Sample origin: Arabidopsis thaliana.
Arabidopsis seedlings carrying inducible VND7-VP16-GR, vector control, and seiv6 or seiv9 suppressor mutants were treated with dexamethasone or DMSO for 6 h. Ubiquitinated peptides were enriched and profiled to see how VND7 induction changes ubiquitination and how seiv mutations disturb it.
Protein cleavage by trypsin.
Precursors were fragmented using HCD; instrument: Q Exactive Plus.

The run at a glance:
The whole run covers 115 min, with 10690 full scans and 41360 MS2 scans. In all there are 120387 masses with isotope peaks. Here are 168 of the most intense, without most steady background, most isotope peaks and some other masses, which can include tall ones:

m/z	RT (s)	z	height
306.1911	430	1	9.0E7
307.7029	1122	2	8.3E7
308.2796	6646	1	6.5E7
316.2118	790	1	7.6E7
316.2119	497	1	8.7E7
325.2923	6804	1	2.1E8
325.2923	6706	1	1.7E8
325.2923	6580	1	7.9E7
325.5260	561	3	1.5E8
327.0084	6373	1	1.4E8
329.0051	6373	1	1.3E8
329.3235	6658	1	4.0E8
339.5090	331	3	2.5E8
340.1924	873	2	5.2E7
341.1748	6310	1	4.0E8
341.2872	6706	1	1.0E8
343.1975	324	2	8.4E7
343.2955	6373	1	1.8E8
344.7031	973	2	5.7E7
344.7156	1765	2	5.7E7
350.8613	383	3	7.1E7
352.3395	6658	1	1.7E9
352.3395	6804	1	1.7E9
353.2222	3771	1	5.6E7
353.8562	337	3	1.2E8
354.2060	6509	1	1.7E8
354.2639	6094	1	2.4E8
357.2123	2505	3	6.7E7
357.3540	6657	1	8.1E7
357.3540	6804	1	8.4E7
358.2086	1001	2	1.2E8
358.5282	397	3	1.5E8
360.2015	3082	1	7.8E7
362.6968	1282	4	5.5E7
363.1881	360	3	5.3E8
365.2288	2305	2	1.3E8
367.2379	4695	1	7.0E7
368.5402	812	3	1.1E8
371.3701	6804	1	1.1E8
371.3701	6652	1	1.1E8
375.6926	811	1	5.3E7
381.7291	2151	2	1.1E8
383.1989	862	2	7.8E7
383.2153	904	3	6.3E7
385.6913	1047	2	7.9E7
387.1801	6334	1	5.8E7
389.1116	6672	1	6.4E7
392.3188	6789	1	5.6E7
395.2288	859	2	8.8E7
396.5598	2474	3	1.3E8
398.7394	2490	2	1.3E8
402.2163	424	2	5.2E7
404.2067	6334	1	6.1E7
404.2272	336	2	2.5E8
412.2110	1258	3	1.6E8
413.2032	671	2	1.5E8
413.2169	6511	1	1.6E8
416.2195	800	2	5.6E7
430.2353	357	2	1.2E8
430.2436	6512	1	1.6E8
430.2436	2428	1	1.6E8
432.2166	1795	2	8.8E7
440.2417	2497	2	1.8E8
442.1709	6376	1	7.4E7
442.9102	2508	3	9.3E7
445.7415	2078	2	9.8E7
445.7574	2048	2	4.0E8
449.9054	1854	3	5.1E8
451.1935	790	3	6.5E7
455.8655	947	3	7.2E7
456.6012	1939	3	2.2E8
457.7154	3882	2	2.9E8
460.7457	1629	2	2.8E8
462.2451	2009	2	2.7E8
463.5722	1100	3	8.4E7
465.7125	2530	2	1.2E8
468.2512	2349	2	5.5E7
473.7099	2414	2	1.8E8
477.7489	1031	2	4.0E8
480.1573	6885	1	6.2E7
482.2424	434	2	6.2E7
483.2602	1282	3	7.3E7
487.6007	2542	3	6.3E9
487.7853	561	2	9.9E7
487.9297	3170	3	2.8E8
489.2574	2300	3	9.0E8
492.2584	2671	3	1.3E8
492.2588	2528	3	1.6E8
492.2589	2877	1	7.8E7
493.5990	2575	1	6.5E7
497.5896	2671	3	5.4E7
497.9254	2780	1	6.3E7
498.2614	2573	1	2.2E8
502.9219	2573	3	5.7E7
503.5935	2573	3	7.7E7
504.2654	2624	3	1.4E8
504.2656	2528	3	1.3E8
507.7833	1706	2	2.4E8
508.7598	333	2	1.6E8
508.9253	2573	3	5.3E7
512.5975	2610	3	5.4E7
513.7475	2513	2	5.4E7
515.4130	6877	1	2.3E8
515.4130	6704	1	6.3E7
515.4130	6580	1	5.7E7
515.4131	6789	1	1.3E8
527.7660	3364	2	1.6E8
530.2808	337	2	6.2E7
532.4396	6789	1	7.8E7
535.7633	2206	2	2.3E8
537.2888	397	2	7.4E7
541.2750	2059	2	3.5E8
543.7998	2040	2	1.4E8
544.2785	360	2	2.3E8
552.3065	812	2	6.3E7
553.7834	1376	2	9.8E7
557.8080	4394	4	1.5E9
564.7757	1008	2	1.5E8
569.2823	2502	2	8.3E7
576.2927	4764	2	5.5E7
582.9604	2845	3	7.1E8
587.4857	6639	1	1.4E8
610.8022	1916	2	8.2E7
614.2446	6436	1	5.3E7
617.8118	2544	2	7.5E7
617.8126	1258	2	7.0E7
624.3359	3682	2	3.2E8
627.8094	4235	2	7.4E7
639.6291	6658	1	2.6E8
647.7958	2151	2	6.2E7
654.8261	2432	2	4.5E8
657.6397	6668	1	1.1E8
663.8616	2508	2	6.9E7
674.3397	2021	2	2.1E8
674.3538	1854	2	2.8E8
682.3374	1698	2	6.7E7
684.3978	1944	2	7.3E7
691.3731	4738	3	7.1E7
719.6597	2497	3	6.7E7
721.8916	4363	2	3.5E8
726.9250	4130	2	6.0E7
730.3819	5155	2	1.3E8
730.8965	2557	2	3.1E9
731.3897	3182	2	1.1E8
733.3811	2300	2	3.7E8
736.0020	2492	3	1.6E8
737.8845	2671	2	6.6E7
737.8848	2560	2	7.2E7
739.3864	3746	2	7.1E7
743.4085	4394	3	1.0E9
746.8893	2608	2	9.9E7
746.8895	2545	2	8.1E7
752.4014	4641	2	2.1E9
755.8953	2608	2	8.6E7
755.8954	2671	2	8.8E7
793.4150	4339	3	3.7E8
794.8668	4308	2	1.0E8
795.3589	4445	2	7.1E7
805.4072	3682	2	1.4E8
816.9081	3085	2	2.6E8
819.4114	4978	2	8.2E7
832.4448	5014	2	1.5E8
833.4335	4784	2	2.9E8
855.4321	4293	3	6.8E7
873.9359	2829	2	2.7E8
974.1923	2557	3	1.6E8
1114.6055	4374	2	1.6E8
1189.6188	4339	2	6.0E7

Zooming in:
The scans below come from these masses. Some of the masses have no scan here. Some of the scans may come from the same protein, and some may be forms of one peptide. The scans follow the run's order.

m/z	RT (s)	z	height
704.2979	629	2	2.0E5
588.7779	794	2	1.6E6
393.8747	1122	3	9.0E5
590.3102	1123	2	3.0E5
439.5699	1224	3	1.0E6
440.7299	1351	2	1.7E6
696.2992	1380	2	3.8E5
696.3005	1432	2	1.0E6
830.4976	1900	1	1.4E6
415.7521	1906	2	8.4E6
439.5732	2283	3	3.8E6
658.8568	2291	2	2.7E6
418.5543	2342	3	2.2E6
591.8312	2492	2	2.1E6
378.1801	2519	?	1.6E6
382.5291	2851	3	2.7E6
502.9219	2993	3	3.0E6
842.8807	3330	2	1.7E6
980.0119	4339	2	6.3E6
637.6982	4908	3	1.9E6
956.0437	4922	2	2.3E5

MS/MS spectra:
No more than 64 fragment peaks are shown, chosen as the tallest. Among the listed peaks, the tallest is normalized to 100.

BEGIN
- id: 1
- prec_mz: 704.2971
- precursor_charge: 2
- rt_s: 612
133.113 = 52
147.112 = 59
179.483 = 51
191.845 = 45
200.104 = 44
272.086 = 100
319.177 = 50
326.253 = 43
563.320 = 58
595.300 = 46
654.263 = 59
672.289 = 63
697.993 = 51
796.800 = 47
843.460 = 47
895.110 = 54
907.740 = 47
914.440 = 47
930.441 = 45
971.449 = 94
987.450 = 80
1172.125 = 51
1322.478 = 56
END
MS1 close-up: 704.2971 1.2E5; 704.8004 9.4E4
Peak annotations: y1 +K (147.112) | y4 +SSK(+114.04) (563.320) | y7 +GYM(+15.99) (930.441) | y8 +G (987.450) | b3-H2O (272.086)
Peptide candidates: {"DSSMGGYM(+15.99)SSK(+114.04)K": "tentative, 45%", "DSSM(+15.99)GGYMSSK(+114.04)K": "tentative, 40%"}
Protein: Heat shock protein 90-3 (HSP90-3, P51818)

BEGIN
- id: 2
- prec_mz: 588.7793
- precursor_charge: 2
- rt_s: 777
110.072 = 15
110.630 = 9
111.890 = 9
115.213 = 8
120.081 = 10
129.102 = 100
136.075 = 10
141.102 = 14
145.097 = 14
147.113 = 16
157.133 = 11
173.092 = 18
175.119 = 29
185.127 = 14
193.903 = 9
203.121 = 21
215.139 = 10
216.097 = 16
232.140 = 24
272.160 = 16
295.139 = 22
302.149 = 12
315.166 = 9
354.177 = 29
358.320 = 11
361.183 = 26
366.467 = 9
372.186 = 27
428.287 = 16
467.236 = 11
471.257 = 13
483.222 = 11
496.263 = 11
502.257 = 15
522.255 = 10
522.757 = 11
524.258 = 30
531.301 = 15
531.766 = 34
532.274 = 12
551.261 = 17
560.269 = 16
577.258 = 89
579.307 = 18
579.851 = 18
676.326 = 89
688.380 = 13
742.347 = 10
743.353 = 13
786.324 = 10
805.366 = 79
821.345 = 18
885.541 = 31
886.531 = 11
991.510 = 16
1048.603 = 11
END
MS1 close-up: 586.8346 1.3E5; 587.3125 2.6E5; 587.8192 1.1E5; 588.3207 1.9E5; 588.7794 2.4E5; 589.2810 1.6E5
Peak annotations: y1 +R (175.119) | y2 +G (232.140) | y3 +E (361.183) | y5 +SE (577.258) | y6 +V (676.326) | y7 +E (805.366) | y8++ +K(+114.04) (524.258) | b2 +(+42.01)-SK(+114.04) (372.186) | b2-H2O (354.177) | b3-H2O (483.222) | internal K(+114.04)EV (471.257)
Peptide candidates: {"(+42.01)-SK(+114.04)EVSEEGR": "confident, 99%"}
Protein: Probable aquaporin PIP2-8 (PIP2-8, Q9ZVX8)
Apparently also in the isolation window: KYTEVKPALK [z=2] - y1 (147.113) | y4 (428.287) | b4 (522.255) | y8 (885.541) | y9 (1048.603)

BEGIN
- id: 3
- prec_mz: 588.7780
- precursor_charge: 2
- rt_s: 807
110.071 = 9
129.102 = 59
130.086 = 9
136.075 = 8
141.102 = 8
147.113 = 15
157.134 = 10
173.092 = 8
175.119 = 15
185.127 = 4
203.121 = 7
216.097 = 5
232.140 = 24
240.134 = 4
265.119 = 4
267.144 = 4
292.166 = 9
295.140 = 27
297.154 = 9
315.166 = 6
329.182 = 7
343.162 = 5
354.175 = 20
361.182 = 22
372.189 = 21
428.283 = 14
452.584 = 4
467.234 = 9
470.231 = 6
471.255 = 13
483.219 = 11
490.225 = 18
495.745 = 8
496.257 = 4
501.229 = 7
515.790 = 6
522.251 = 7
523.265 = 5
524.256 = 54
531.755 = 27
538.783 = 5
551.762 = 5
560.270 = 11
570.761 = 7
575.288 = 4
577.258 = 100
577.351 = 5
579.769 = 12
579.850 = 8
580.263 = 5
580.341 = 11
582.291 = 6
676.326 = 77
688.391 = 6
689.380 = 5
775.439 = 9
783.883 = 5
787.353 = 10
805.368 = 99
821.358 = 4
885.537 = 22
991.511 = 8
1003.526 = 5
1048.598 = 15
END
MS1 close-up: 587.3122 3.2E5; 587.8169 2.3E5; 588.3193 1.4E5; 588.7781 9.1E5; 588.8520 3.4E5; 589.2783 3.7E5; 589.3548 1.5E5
The same precursor as scan 2. The peaks in common include scan 2's b2, y1, y2, y3, y5, y6, y7 and y8++.
Peak annotations: y1 +R (175.119) | y2 +G (232.140) | y3 +E (361.182) | y4 +E (490.225) | y5 +S (577.258) | y6 +V (676.326) | y7 +E (805.368) | y8++ +K(+114.04) (524.256) | b2 +(+42.01)-SK(+114.04) (372.189) | b3 +E (501.229) | y7-H2O (787.353) | b2-H2O (354.175) | b3-H2O (483.219) | b4-H2O (582.291) | parent-H2O++ (579.769) | parent-NH3++ (580.263) | internal K(+114.04)EV (471.255)
Peptide candidates: {"(+42.01)-SK(+114.04)EVSEEGR": "confident, 99%"}
Protein: Probable aquaporin PIP2-8 (PIP2-8, Q9ZVX8)

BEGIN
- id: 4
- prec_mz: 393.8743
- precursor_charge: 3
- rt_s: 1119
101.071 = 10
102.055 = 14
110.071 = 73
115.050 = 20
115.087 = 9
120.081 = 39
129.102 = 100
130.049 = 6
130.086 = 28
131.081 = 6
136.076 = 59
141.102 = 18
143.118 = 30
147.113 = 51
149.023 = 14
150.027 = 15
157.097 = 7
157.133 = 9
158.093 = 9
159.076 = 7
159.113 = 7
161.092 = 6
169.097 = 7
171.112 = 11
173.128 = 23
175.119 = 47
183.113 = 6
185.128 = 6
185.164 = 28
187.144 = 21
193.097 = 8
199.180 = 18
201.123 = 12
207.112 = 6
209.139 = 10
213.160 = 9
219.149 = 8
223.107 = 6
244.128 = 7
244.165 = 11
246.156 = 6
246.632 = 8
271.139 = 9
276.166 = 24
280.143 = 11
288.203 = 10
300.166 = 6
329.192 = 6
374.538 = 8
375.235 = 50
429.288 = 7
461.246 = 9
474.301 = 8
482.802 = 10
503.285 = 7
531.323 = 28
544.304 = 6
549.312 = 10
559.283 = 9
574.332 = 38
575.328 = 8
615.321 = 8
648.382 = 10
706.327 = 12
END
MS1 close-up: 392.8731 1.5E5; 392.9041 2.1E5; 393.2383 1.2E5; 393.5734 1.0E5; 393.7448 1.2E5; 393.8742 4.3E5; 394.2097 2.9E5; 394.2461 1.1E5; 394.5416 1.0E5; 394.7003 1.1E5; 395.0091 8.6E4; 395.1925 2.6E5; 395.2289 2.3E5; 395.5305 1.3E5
Peak annotations: y1 +R (175.119) | y2 +T (276.166) | y3 +V (375.235) | y4 +V (474.301) | y5 +G (531.323) | b2 +GK(+114.04) (300.166) | y1-NH3 (158.093) | a3 (329.192) | imm. E (102.055) | imm. Y (136.076)
Peptide candidates: {"GK(+114.04)GYEGVVTR": "confident, 99%"}
Protein: Large ribosomal subunit protein uL3y (ARP2, P22738) (or a close relative)

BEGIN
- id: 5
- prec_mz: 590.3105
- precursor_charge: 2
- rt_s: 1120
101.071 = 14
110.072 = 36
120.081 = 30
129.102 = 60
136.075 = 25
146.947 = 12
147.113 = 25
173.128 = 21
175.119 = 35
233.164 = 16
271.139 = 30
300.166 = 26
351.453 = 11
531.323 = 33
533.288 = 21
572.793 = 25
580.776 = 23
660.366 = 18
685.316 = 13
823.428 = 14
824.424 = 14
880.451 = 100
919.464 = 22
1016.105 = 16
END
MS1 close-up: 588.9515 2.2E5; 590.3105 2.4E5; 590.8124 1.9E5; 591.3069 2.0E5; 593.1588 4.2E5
The same neutral mass as scan 4, at another charge and at about the same time. The peaks in common include scan 4's b2, y1 and y5.
Peak annotations: y1 +R (175.119) | y5 (531.323) | y6 +E (660.366) | y7 +Y (823.428) | y8 +G (880.451) | b2 +GK(+114.04) (300.166) | imm. Y (136.075) | y7 isotope (824.424)
Peptide candidates: {"GK(+114.04)GYEGVVTR": "confident, 99%"}
Protein: Large ribosomal subunit protein uL3y (ARP2, P22738) (or a close relative)

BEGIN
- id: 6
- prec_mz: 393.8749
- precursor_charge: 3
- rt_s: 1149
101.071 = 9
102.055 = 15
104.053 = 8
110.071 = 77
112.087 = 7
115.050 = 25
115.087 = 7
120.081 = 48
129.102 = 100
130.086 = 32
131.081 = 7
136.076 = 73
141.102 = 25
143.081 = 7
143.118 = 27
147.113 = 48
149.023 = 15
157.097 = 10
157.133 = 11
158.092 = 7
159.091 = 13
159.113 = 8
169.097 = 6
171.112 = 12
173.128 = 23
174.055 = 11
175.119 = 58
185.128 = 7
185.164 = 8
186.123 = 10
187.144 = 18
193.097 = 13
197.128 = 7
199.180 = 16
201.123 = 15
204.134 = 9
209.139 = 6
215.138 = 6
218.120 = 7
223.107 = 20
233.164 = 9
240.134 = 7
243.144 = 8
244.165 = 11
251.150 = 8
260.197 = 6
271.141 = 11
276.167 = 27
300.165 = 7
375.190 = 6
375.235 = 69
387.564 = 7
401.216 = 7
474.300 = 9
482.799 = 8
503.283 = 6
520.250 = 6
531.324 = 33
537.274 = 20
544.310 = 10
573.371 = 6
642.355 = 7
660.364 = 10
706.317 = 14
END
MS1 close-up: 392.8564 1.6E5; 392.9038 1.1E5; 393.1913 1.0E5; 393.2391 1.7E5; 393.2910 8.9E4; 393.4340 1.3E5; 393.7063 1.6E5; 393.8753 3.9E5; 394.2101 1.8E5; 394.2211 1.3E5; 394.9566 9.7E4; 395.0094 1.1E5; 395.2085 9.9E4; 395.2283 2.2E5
Same precursor as scan 4. The peaks in common include scan 4's b2, y1, y2, y3, y4 and y5.
Peak annotations: y1 +R (175.119) | y2 +T (276.167) | y3 +V (375.235) | y4 +V (474.300) | y5 +G (531.324) | y6 +E (660.364) | b2 +GK(+114.04) (300.165) | b4 +GY (520.250) | b6 +EG (706.317) | y1-NH3 (158.092) | y6-H2O (642.355) | imm. E (102.055) | imm. R-NH3 (112.087) | imm. Y (136.076)
Peptide candidates: {"GK(+114.04)GYEGVVTR": "confident, 99%"}
Protein: Large ribosomal subunit protein uL3y (ARP2, P22738) (or a close relative)

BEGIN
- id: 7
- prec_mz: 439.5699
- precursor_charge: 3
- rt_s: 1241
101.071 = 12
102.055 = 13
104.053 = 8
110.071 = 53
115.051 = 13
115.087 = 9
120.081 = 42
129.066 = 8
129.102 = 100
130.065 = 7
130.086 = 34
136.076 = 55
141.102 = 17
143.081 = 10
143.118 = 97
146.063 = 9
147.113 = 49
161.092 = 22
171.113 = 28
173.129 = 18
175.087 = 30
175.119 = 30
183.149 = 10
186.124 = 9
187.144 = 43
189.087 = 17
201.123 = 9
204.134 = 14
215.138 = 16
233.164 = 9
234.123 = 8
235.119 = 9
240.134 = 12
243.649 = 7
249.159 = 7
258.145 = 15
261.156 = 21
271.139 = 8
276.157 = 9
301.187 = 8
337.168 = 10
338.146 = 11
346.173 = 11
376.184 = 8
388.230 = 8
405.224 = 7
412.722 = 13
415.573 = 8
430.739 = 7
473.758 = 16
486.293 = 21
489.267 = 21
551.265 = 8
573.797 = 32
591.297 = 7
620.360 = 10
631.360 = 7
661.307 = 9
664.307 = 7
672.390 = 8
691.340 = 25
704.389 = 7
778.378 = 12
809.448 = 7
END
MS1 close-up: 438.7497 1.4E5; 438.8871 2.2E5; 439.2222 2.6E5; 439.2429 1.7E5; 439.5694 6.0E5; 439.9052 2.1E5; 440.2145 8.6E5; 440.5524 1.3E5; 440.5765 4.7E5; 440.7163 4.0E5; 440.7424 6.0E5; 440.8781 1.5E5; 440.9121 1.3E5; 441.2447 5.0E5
Peak annotations: y1 +K (147.113) | y2 +E (276.157) | y4 +PI (486.293) | y4++ (243.649) | y6 +SV (672.390) | y7 +H (809.448) | y7++ (405.224) | y8++ +H (473.758) | y10++ +AE (573.797) | b2 +GL (171.113) | y1-H2O (129.102) | y1-NH3 (130.086) | y2-H2O (258.145) | a2 (143.118) | internal AEH (338.146) | imm. E (102.055) | imm. H (110.071)
Peptide candidates: {"GLAEHHSVPIEK": "confident, 99%"}
Protein: Long chain base biosynthesis protein 1 (LCB1, Q94IB8)

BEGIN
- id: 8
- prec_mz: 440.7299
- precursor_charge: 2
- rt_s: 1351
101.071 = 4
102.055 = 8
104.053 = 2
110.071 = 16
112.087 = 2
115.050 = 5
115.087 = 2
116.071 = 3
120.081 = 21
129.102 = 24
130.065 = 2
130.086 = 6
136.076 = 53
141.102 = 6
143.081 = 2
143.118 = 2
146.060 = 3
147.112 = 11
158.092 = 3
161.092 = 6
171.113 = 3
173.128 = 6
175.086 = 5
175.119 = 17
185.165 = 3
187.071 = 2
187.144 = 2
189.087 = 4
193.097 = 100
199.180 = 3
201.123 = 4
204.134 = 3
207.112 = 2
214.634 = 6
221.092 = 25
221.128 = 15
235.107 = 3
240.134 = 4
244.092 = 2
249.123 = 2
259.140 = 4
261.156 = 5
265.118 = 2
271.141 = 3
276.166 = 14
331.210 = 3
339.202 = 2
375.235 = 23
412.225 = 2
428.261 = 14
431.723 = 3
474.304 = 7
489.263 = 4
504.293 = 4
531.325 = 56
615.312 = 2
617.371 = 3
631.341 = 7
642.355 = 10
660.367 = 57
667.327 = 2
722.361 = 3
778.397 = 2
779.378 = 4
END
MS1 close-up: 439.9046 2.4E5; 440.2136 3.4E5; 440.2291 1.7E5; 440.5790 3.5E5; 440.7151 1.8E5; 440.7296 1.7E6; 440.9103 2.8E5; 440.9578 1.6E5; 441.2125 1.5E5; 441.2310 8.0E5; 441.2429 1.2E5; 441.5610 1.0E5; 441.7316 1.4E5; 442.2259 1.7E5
Relative to scan 4, this peptide measures about 299.16 Da lighter. Recurring here: that scan's y1, y2, y3, y4 and y5.
Peak annotations: y1 +R (175.119) | y2 +T (276.166) | y3 +V (375.235) | y4 +V (474.304) | y5 +G (531.325) | y6 +E (660.367) | b2 +GY (221.092) | y1-NH3 (158.092) | y2-NH3 (259.140) | y6-H2O (642.355) | a2 (193.097) | parent-H2O++ (431.723) | internal VT-CO (173.128) | internal EG (187.071) | internal VT (201.123) | imm. E (102.055) | imm. R-NH3 (112.087) | imm. Y (136.076)
Peptide candidates: {"GYEGVVTR": "confident, 99%"}
Protein: Large ribosomal subunit protein uL3y (ARP2, P22738) (or a close relative)

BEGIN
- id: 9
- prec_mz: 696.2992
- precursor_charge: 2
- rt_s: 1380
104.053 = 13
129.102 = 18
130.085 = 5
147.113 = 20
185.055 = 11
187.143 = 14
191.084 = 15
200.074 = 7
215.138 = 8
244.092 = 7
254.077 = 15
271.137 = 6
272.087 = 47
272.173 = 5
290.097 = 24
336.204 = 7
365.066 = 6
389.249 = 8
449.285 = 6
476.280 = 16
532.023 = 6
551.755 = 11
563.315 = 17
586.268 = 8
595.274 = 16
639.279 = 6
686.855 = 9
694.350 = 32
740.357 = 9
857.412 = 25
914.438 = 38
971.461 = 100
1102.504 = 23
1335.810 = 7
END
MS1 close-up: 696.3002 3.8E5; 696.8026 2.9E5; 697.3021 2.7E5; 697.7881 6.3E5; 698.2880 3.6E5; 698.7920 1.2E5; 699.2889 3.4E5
Peak annotations: y1 +K (147.113) | y2 +K(+114.04) (389.249) | y3 +S (476.280) | y4 +S (563.315) | y5 +M (694.350) | y6 +Y (857.412) | y7 +G (914.438) | y8 +G (971.461) | y9 +M (1102.504) | y9++ (551.755) | y10++ +S (595.274) | b3 +DSS (290.097) | y1-H2O (129.102) | y1-NH3 (130.085) | y10-H2O++ (586.268) | b2-H2O (185.055) | b3-H2O (272.087) | imm. M (104.053)
Peptide candidates: {"DSSMGGYMSSK(+114.04)K": "confident, 99%"}
Protein: Heat shock protein 90-3 (HSP90-3, P51818)

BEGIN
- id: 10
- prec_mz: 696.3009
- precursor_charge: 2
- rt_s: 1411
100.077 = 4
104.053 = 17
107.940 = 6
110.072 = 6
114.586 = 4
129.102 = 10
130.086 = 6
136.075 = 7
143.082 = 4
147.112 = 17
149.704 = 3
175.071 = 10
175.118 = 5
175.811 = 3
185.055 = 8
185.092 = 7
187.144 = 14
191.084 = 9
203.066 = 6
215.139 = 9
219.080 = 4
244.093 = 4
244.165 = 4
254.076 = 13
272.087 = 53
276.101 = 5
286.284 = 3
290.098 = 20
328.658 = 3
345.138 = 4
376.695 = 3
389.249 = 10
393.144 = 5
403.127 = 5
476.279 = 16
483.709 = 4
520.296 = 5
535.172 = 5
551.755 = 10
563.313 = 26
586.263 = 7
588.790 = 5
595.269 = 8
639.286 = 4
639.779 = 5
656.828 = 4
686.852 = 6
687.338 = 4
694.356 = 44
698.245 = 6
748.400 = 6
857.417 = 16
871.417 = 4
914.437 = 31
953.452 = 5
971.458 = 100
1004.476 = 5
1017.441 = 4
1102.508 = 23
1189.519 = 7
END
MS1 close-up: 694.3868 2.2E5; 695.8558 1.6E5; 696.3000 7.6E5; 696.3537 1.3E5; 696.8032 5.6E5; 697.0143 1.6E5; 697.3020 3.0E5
Same precursor as scan 9. Recurring here: that scan's y4, y5, y6, y7, y8, y9, y9++ and y10++.
Peak annotations: y1 +K (147.112) | y2 +K(+114.04) (389.249) | y3 +S (476.279) | y4 +S (563.313) | y5 +M (694.356) | y6 +Y (857.417) | y7 +G (914.437) | y8 +G (971.458) | y9 +M (1102.508) | y9++ (551.755) | y10++ +S (595.269) | b2 +DS (203.066) | b3 +S (290.098) | b7 (698.245) | y1-H2O (129.102) | y1-NH3 (130.086) | y8-H2O (953.452) | y10-H2O++ (586.263) | b2-H2O (185.055) | b3-H2O (272.087) | b4-H2O (403.127) | a2 (175.071) | internal SM-CO (191.084) | internal SM (219.080) | internal SMG (276.101) | imm. M (104.053) | imm. Y (136.075)
Peptide candidates: {"DSSMGGYMSSK(+114.04)K": "confident, 99%"}
Protein: Heat shock protein 90-3 (HSP90-3, P51818)

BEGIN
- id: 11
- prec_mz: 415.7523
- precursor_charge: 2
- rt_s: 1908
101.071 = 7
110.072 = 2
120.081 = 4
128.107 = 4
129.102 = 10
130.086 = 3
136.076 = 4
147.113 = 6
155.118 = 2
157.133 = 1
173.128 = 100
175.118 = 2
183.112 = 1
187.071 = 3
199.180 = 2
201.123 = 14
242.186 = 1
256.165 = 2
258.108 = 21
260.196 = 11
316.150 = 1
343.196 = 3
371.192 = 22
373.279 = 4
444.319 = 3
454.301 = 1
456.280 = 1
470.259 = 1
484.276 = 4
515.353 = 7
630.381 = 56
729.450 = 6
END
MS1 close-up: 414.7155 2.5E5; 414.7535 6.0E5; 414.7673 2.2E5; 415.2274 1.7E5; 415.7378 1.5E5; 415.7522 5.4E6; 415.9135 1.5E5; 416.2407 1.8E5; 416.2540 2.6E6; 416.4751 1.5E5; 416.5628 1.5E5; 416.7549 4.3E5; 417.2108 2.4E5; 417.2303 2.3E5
Peak annotations: y1 +K (147.113) | y2 +I (260.196) | y3 +L (373.279) | y4 +A (444.319) | y5 +A (515.353) | y6 +D (630.381) | y7 +V (729.450) | b2 +TV (201.123) | b3 +D (316.150) | y1-H2O (129.102) | y1-NH3 (130.086) | y2-H2O (242.186) | b2-H2O (183.112) | a2 (173.128) | internal DA (187.071) | internal AAL (256.165) | internal DAA (258.108) | internal DAAL (371.192)
Peptide candidates: {"TVDAALIK": "confident, 99%"}
Protein: Large ribosomal subunit protein eL6z (RPL6A, Q9FZ76)

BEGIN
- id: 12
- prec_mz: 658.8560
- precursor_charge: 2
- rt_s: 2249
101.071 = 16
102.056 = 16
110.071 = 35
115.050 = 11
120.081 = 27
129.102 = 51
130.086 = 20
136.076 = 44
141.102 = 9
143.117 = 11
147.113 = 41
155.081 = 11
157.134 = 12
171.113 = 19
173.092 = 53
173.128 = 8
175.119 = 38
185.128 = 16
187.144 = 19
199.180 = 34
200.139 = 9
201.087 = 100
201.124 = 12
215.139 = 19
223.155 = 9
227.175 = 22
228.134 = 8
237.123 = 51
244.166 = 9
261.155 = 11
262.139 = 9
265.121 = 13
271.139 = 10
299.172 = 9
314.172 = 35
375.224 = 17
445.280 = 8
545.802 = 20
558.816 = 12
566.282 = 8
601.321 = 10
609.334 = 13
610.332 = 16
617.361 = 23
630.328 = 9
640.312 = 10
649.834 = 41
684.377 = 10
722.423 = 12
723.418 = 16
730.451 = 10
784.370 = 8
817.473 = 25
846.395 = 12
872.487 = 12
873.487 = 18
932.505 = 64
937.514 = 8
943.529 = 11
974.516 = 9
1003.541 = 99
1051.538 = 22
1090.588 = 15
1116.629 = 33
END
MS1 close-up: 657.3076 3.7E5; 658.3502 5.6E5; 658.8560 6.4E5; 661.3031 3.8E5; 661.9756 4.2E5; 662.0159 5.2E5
Peak annotations: y1 +K (147.113) | y2 +D (262.139) | y3 +L (375.224) | y4 +K(+114.04) (617.361) | y5 +I (730.451) | y6 +S (817.473) | y7 +D (932.505) | y8 +A (1003.541) | y9 +I (1116.629) | y9++ (558.816) | b2 +AE (201.087) | b3 +I (314.172) | y1-H2O (129.102) | y1-NH3 (130.086) | a2 (173.092) | imm. E (102.056)
Peptide candidates: {"AEIADSIK(+114.04)LDK": "confident, 99%"}
Protein: hypothetical protein (AT9943_LOCUS9383, A0A7G2EKA0)

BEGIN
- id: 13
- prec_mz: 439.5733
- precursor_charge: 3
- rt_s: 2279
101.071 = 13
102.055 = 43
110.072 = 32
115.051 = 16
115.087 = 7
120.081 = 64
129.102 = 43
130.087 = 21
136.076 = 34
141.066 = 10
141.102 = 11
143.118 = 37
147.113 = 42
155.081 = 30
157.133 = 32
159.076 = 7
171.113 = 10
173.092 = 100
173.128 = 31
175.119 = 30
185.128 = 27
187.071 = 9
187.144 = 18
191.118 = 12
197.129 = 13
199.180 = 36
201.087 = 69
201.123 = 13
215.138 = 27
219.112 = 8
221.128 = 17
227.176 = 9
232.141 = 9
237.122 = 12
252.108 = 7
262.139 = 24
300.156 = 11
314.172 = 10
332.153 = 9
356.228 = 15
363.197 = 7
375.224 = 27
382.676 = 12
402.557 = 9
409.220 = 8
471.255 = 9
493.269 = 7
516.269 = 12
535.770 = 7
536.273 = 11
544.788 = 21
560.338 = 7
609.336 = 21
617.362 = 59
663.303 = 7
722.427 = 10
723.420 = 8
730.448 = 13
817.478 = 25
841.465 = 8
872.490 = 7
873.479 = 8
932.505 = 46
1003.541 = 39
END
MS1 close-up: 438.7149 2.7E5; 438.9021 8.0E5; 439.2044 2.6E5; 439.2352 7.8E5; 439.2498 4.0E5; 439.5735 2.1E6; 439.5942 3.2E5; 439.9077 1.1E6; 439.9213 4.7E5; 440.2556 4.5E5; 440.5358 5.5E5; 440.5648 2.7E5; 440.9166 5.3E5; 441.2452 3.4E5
Same neutral mass as scan 12, at another charge and at about the same time. Shared peaks include scan 12's y1, y2, y3, y4, y5, y6, y7 and y8.
Peak annotations: y1 +K (147.113) | y2 +D (262.139) | y3 +L (375.224) | y4 +K(+114.04) (617.362) | y5 +I (730.448) | y6 +S (817.478) | y7 +D (932.505) | y8 +A (1003.541) | b2 +AE (201.087) | b3 +I (314.172) | y1-H2O (129.102) | y1-NH3 (130.087) | y8-H2O++ (493.269) | a2 (173.092) | internal IAD (300.156) | internal K(+114.04)LD (471.255) | imm. E (102.055)
Peptide candidates: {"AEIADSIK(+114.04)LDK": "confident, 99%"}
Protein: hypothetical protein (AT9943_LOCUS9383, A0A7G2EKA0)

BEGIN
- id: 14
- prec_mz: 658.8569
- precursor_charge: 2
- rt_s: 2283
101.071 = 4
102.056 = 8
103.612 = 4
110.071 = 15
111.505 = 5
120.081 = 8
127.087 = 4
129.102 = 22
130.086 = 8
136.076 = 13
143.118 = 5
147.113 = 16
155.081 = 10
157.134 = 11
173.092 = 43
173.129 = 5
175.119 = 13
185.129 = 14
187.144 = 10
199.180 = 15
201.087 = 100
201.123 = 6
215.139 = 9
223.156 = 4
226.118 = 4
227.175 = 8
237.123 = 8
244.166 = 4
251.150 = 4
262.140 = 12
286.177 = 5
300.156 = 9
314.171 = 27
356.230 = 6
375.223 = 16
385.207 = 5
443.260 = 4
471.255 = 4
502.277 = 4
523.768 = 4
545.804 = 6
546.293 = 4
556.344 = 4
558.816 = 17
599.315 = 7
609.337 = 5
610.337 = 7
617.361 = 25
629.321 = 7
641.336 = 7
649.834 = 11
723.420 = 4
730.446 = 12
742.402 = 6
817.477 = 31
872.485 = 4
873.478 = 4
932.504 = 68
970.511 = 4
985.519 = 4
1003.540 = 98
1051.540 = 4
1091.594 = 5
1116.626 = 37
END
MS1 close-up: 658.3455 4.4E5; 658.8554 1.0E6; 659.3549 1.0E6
The same neutral mass as scan 13, in a different charge state and at about the same time. The peaks in common include scan 13's y1, y2, y3, y4, y5, y6, y7 and y8.
Peak annotations: y1 +K (147.113) | y2 +D (262.140) | y3 +L (375.223) | y4 +K(+114.04) (617.361) | y5 +I (730.446) | y6 +S (817.477) | y7 +D (932.504) | y8 +A (1003.540) | y8++ (502.277) | y9 +I (1116.626) | y9++ (558.816) | b2 +AE (201.087) | b3 +I (314.171) | b4 +A (385.207) | y1-H2O (129.102) | y1-NH3 (130.086) | a2 (173.092) | a3 (286.177) | internal IA-CO (157.134) | internal SI-CO (173.129) | internal IA (185.129) | internal SI (201.123) | internal IAD (300.156) | internal IK(+114.04) (356.230) | internal SIK(+114.04) (443.260) | internal K(+114.04)LD (471.255) | internal SIK(+114.04)L (556.344) | imm. E (102.056)
Peptide candidates: {"AEIADSIK(+114.04)LDK": "confident, 99%"}
Protein: hypothetical protein (AT9943_LOCUS9383, A0A7G2EKA0)

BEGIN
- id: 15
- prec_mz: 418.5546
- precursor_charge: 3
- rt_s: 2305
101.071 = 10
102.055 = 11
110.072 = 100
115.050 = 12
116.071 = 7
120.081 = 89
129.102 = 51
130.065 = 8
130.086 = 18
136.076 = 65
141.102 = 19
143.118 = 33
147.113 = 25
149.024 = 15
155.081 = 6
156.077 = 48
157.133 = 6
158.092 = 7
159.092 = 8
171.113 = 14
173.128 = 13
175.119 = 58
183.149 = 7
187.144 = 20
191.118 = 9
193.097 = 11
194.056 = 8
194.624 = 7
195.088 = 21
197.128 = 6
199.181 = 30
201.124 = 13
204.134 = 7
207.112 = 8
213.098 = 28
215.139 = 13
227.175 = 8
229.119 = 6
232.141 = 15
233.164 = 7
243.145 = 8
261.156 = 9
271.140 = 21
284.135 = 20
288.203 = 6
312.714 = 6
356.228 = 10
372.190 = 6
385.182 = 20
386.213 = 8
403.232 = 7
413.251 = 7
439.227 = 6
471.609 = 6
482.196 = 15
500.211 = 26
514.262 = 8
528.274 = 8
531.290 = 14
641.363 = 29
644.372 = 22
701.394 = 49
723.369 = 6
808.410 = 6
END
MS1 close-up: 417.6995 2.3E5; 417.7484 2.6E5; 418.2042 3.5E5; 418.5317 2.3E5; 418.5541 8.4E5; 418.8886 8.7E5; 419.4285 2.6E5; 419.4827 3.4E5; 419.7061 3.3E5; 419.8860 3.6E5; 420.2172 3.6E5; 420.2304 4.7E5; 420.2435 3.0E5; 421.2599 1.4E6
Peak annotations: y1 +K (147.113) | y3++ +HE (207.112) | b3 +K(+114.04)GI (413.251) | b4 +D (528.274) | b5 +I (641.363) | y1-H2O (129.102) | y1-NH3 (130.086) | imm. E (102.055) | imm. H (110.072)
Peptide candidates: {"K(+114.04)GIDIEAHEK": "tentative, 40%", "SIESLDLSFNK isolated at M+1": "doubtful, 5%", "something else": "tentative, 55%"}
Protein: Pentatricopeptide repeat-containing protein At1g74630 (PCMP-H71, Q9CA54), if the peptide is right

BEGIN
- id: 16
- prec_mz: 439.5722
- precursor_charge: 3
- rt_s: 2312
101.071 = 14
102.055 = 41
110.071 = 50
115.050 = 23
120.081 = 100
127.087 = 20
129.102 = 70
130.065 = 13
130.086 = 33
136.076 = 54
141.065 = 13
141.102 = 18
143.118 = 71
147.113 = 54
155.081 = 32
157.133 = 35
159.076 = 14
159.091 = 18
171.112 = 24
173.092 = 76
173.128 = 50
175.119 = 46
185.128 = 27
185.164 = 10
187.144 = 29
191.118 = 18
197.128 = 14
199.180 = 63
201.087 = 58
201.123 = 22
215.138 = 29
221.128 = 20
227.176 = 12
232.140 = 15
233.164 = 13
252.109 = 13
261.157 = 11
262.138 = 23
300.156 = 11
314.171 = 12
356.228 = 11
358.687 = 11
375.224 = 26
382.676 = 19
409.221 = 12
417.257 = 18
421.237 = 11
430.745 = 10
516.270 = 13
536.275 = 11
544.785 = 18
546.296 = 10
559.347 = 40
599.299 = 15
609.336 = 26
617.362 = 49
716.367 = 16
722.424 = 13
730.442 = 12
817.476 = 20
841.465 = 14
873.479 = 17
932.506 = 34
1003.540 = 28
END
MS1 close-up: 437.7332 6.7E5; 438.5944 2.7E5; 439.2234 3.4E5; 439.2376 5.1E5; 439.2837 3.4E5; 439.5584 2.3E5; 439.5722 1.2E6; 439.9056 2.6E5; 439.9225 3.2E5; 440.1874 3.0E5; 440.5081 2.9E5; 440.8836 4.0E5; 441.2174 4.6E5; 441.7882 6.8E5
Same neutral mass as scan 12, in a different charge state. Recurring here: that scan's y1, y2, y3, y4, y5, y6, y7 and y8.
Peak annotations: y1 +K (147.113) | y2 +D (262.138) | y3 +L (375.224) | y4 +K(+114.04) (617.362) | y5 +I (730.442) | y6 +S (817.476) | y7 +D (932.506) | y8 +A (1003.540) | b2 +AE (201.087) | b3 +I (314.171) | y1-H2O (129.102) | y1-NH3 (130.086) | a2 (173.092) | internal IAD (300.156) | imm. E (102.055)
Peptide candidates: {"AEIADSIK(+114.04)LDK": "confident, 99%"}
Protein: hypothetical protein (AT9943_LOCUS9383, A0A7G2EKA0)

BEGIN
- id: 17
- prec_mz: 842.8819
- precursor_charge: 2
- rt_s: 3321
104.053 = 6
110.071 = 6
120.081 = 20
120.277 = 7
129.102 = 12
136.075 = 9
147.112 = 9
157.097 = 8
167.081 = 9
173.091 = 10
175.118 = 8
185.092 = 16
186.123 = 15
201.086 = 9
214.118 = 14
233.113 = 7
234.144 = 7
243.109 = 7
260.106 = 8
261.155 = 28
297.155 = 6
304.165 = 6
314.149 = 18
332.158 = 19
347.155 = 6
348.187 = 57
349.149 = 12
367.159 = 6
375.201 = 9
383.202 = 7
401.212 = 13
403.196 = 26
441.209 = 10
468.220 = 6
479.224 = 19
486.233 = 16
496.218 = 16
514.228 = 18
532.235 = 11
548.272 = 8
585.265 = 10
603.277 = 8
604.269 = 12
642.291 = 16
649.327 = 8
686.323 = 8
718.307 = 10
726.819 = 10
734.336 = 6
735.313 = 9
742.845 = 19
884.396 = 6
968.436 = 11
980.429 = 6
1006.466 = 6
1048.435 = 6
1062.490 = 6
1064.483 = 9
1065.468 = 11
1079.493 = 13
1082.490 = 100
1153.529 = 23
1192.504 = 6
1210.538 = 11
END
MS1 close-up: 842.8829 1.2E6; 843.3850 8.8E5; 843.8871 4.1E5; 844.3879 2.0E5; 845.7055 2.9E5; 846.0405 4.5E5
Peak annotations: y2 +VD (233.113) | y3 +N (347.155) | b3 +GTK(+114.04) (401.212) | b5 +FT (649.327) | b8 +SED (980.429) | b9 +V (1079.493) | b10 +M (1210.538) | b12++ +QN (726.819) | b3-H2O (383.202) | b12-NH3++ (718.307) | imm. M (104.053) | imm. F (120.081)
Peptide candidates: {"GTK(+114.04)FTSEDVMQNVD": "confident, 99%"}
Protein: Large ribosomal subunit protein uL24z (RPL26A, P51414)

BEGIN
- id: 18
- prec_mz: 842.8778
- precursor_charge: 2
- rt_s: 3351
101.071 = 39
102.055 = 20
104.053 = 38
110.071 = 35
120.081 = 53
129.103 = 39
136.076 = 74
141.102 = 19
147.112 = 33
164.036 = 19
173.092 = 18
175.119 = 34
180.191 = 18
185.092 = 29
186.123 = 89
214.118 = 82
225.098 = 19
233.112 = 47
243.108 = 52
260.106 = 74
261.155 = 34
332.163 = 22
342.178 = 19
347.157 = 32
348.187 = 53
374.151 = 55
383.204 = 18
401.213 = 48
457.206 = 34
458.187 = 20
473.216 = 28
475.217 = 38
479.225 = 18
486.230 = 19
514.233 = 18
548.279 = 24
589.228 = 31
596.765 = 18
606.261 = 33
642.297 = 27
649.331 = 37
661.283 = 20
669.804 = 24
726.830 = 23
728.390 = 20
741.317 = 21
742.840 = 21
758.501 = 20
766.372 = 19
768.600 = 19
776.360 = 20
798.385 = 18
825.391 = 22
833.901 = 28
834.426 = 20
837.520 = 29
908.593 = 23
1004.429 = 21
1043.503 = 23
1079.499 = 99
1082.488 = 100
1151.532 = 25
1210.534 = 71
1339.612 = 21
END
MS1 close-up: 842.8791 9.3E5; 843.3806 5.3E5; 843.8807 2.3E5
Same precursor as scan 17. The peaks in common include scan 17's b3, b5, b9, b10, b12++, y2 and y3.
Peak annotations: y2 +VD (233.112) | y3 +N (347.157) | y4 +Q (475.217) | y5 +M (606.261) | b3 +GTK(+114.04) (401.213) | b4 +F (548.279) | b5 +T (649.331) | b9 (1079.499) | b10 +M (1210.534) | b11++ +Q (669.804) | b12++ +N (726.830) | b13++ +V (776.360) | y4-H2O (457.206) | y4-NH3 (458.187) | y5-NH3 (589.228) | b3-H2O (383.204) | b10-H2O++ (596.765) | b11-NH3++ (661.283) | internal QNV (342.178) | internal MQN (374.151) | internal VMQN (473.216) | imm. Q (101.071) | imm. E (102.055) | imm. M (104.053) | imm. F (120.081)
Peptide candidates: {"GTK(+114.04)FTSEDVMQNVD": "confident, 99%"}
Protein: Large ribosomal subunit protein uL24z (RPL26A, P51414)

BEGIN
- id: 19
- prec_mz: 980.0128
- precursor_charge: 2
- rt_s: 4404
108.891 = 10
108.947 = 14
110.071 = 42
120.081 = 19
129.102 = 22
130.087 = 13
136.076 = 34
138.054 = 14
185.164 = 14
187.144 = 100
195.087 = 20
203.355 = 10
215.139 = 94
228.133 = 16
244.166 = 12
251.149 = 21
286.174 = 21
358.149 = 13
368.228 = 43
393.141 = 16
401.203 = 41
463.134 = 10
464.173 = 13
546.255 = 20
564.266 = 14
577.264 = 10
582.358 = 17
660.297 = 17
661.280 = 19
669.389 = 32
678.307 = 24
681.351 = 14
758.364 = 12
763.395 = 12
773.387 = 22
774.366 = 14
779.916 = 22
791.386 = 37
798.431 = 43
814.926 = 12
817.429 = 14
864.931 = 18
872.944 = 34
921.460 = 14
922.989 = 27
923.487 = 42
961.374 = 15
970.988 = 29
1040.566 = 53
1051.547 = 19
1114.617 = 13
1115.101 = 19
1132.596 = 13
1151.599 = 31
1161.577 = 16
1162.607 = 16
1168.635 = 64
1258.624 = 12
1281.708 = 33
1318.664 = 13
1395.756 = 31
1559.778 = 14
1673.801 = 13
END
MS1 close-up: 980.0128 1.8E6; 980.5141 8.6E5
Peak annotations: nothing assigned
Peptide candidates: unidentified

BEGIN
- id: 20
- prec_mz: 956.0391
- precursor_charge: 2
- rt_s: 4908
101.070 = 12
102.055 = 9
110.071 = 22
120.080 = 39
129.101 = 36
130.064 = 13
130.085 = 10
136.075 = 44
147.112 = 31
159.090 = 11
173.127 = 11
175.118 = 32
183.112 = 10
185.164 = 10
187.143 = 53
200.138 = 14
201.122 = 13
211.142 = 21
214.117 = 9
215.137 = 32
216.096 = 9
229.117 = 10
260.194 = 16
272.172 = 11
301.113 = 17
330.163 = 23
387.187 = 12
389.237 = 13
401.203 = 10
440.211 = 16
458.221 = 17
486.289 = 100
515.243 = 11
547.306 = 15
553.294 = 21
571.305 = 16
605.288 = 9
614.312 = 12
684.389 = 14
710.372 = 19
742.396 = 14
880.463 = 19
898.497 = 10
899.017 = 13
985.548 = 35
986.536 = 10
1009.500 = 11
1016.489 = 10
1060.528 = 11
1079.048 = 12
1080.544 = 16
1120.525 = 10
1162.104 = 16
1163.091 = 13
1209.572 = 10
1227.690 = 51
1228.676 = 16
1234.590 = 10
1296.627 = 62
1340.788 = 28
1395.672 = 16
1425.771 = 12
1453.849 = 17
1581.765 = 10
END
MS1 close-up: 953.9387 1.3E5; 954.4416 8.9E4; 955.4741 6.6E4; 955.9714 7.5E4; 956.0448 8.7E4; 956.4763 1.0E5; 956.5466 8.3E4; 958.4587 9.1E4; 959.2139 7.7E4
Relative to scan 11, the neutral mass is about 1080.57 Da heavier. The peaks in common include scan 11's b2, y1 and y2. Shifted by that mass: scan 11's y3 to 1453.849 (y12 here).
Peak annotations: y1 +K (147.112) | y2 +L (260.194) | y3 +E (389.237) | y4 +P (486.289) | y9 (985.548) | y10 +K(+114.04) (1227.690) | y12 +LI (1453.849) | b2 +TV (201.122) | b4 +DA (387.187) | b5 +A (458.221) | b6 +L (571.305) | b7 +I (684.389) | b13 (1425.771) | y1-H2O (129.101) | y1-NH3 (130.085) | b2-H2O (183.112) | b5-H2O (440.211) | b6-H2O (553.294) | a2 (173.127) | imm. E (102.055)
Peptide candidates: {"TVDAALIK(+114.04)SIEAVPELK": "confident, 99%"}
Protein: Large ribosomal subunit protein eL6z (RPL6A, Q9FZ76)
Apparently also in the isolation window: TIDANVSEAEGIYSALEK [z=2] - b2 (215.137) | b3 (330.163) | b4 (401.203) | b5 (515.243) | y5 (547.306) | b6 (614.312) | y6 (710.372) | y10 (1080.544) | y12 (1296.627)

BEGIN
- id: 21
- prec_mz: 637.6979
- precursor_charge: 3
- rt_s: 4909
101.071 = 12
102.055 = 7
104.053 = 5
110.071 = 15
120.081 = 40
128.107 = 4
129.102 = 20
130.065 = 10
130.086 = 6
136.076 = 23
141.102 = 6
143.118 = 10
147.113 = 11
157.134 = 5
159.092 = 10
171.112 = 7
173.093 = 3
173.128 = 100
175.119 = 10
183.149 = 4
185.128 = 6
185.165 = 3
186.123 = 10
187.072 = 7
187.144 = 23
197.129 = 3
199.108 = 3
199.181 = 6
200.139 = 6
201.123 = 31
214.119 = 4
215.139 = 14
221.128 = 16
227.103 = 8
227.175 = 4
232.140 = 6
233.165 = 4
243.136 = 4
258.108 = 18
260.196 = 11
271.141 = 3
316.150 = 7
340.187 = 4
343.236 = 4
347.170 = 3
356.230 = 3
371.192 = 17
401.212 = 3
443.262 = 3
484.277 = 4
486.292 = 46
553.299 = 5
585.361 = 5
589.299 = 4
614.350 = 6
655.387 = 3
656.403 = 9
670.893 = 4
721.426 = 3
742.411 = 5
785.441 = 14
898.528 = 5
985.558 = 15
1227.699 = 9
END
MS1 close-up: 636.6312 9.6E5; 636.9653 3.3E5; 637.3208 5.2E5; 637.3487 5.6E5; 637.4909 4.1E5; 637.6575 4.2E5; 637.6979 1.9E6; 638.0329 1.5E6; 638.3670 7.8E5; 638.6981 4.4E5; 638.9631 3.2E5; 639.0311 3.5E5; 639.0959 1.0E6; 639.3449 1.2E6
The same neutral mass as scan 20, in a different charge state and at about the same time. The peaks in common include that scan's b2, y1, y2, y4, y9 and y10.
Peak annotations: y1 +K (147.113) | y2 +L (260.196) | y4 +PE (486.292) | y5 +V (585.361) | y6 +A (656.403) | y7 +E (785.441) | y8 +I (898.528) | y9 +S (985.558) | y10 +K(+114.04) (1227.699) | y10++ (614.350) | y11++ +I (670.893) | b2 +TV (201.123) | b3 +D (316.150) | y1-H2O (129.102) | y1-NH3 (130.086) | y9-H2O++ (484.277) | b6-H2O (553.299) | a2 (173.128) | internal AV-CO (143.118) | internal AL-CO (157.134) | internal AV (171.112) | internal AL (185.128) | internal DA (187.072) | internal VP (197.129) | internal PE-CO (199.108) | internal LI-CO (199.181) | internal IE-CO (215.139) | internal PE (227.103) | internal LI (227.175) | internal IE (243.136) | internal DAA (258.108) | internal PEL (340.187) | internal IK(+114.04) (356.230) | internal DAAL (371.192) | internal IK(+114.04)S (443.262) | imm. E (102.055)
Peptide candidates: {"TVDAALIK(+114.04)SIEAVPELK": "confident, 99%"}
Protein: Large ribosomal subunit protein eL6z (RPL6A, Q9FZ76)

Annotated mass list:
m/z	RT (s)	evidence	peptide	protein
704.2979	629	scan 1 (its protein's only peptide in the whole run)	DSSMGGYM(+15.99)SSK(+114.04)K (site uncertain)	HSP90-3 (rests on one peptide)
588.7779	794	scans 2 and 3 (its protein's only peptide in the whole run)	(+42.01)-SK(+114.04)EVSEEGR	PIP2-8 (rests on one peptide)
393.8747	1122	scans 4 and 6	GK(+114.04)GYEGVVTR	ARP2 (or a close relative)
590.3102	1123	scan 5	GK(+114.04)GYEGVVTR	ARP2 (or a close relative)
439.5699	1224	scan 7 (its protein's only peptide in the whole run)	GLAEHHSVPIEK	LCB1 (rests on one peptide)
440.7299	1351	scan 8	GYEGVVTR	ARP2 (or a close relative)
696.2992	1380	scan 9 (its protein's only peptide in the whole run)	DSSMGGYMSSK(+114.04)K	HSP90-3 (rests on one peptide)
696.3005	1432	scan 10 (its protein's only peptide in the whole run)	DSSMGGYMSSK(+114.04)K	HSP90-3 (rests on one peptide)
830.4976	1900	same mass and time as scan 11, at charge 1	TVDAALIK	RPL6A
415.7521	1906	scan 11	TVDAALIK	RPL6A
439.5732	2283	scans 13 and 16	AEIADSIK(+114.04)LDK	hypothetical protein (A0A7G2EKA0)
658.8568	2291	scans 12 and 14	AEIADSIK(+114.04)LDK	hypothetical protein (A0A7G2EKA0)
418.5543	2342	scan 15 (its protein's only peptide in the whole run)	K(+114.04)GIDIEAHEK (only a guess)	PCMP-H71, if the peptide is right (rests on one peptide)
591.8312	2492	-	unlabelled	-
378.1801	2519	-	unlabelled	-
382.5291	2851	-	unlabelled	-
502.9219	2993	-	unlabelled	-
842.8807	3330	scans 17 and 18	GTK(+114.04)FTSEDVMQNVD	RPL26A
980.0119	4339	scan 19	unlabelled	-
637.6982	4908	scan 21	TVDAALIK(+114.04)SIEAVPELK	RPL6A
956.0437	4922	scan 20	TVDAALIK(+114.04)SIEAVPELK	RPL6A

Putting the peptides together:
- Scans 4, 5, 6 and 8: 2 peptides of Large ribosomal subunit protein uL3y (ARP2, P22738). These scans cover residues 226-235 of its 390 residues. Each could also come from a close relative.
- Scans 11, 20 and 21: 2 peptides of Large ribosomal subunit protein eL6z (RPL6A, Q9FZ76). These scans cover residues 197-213 of its 233 residues.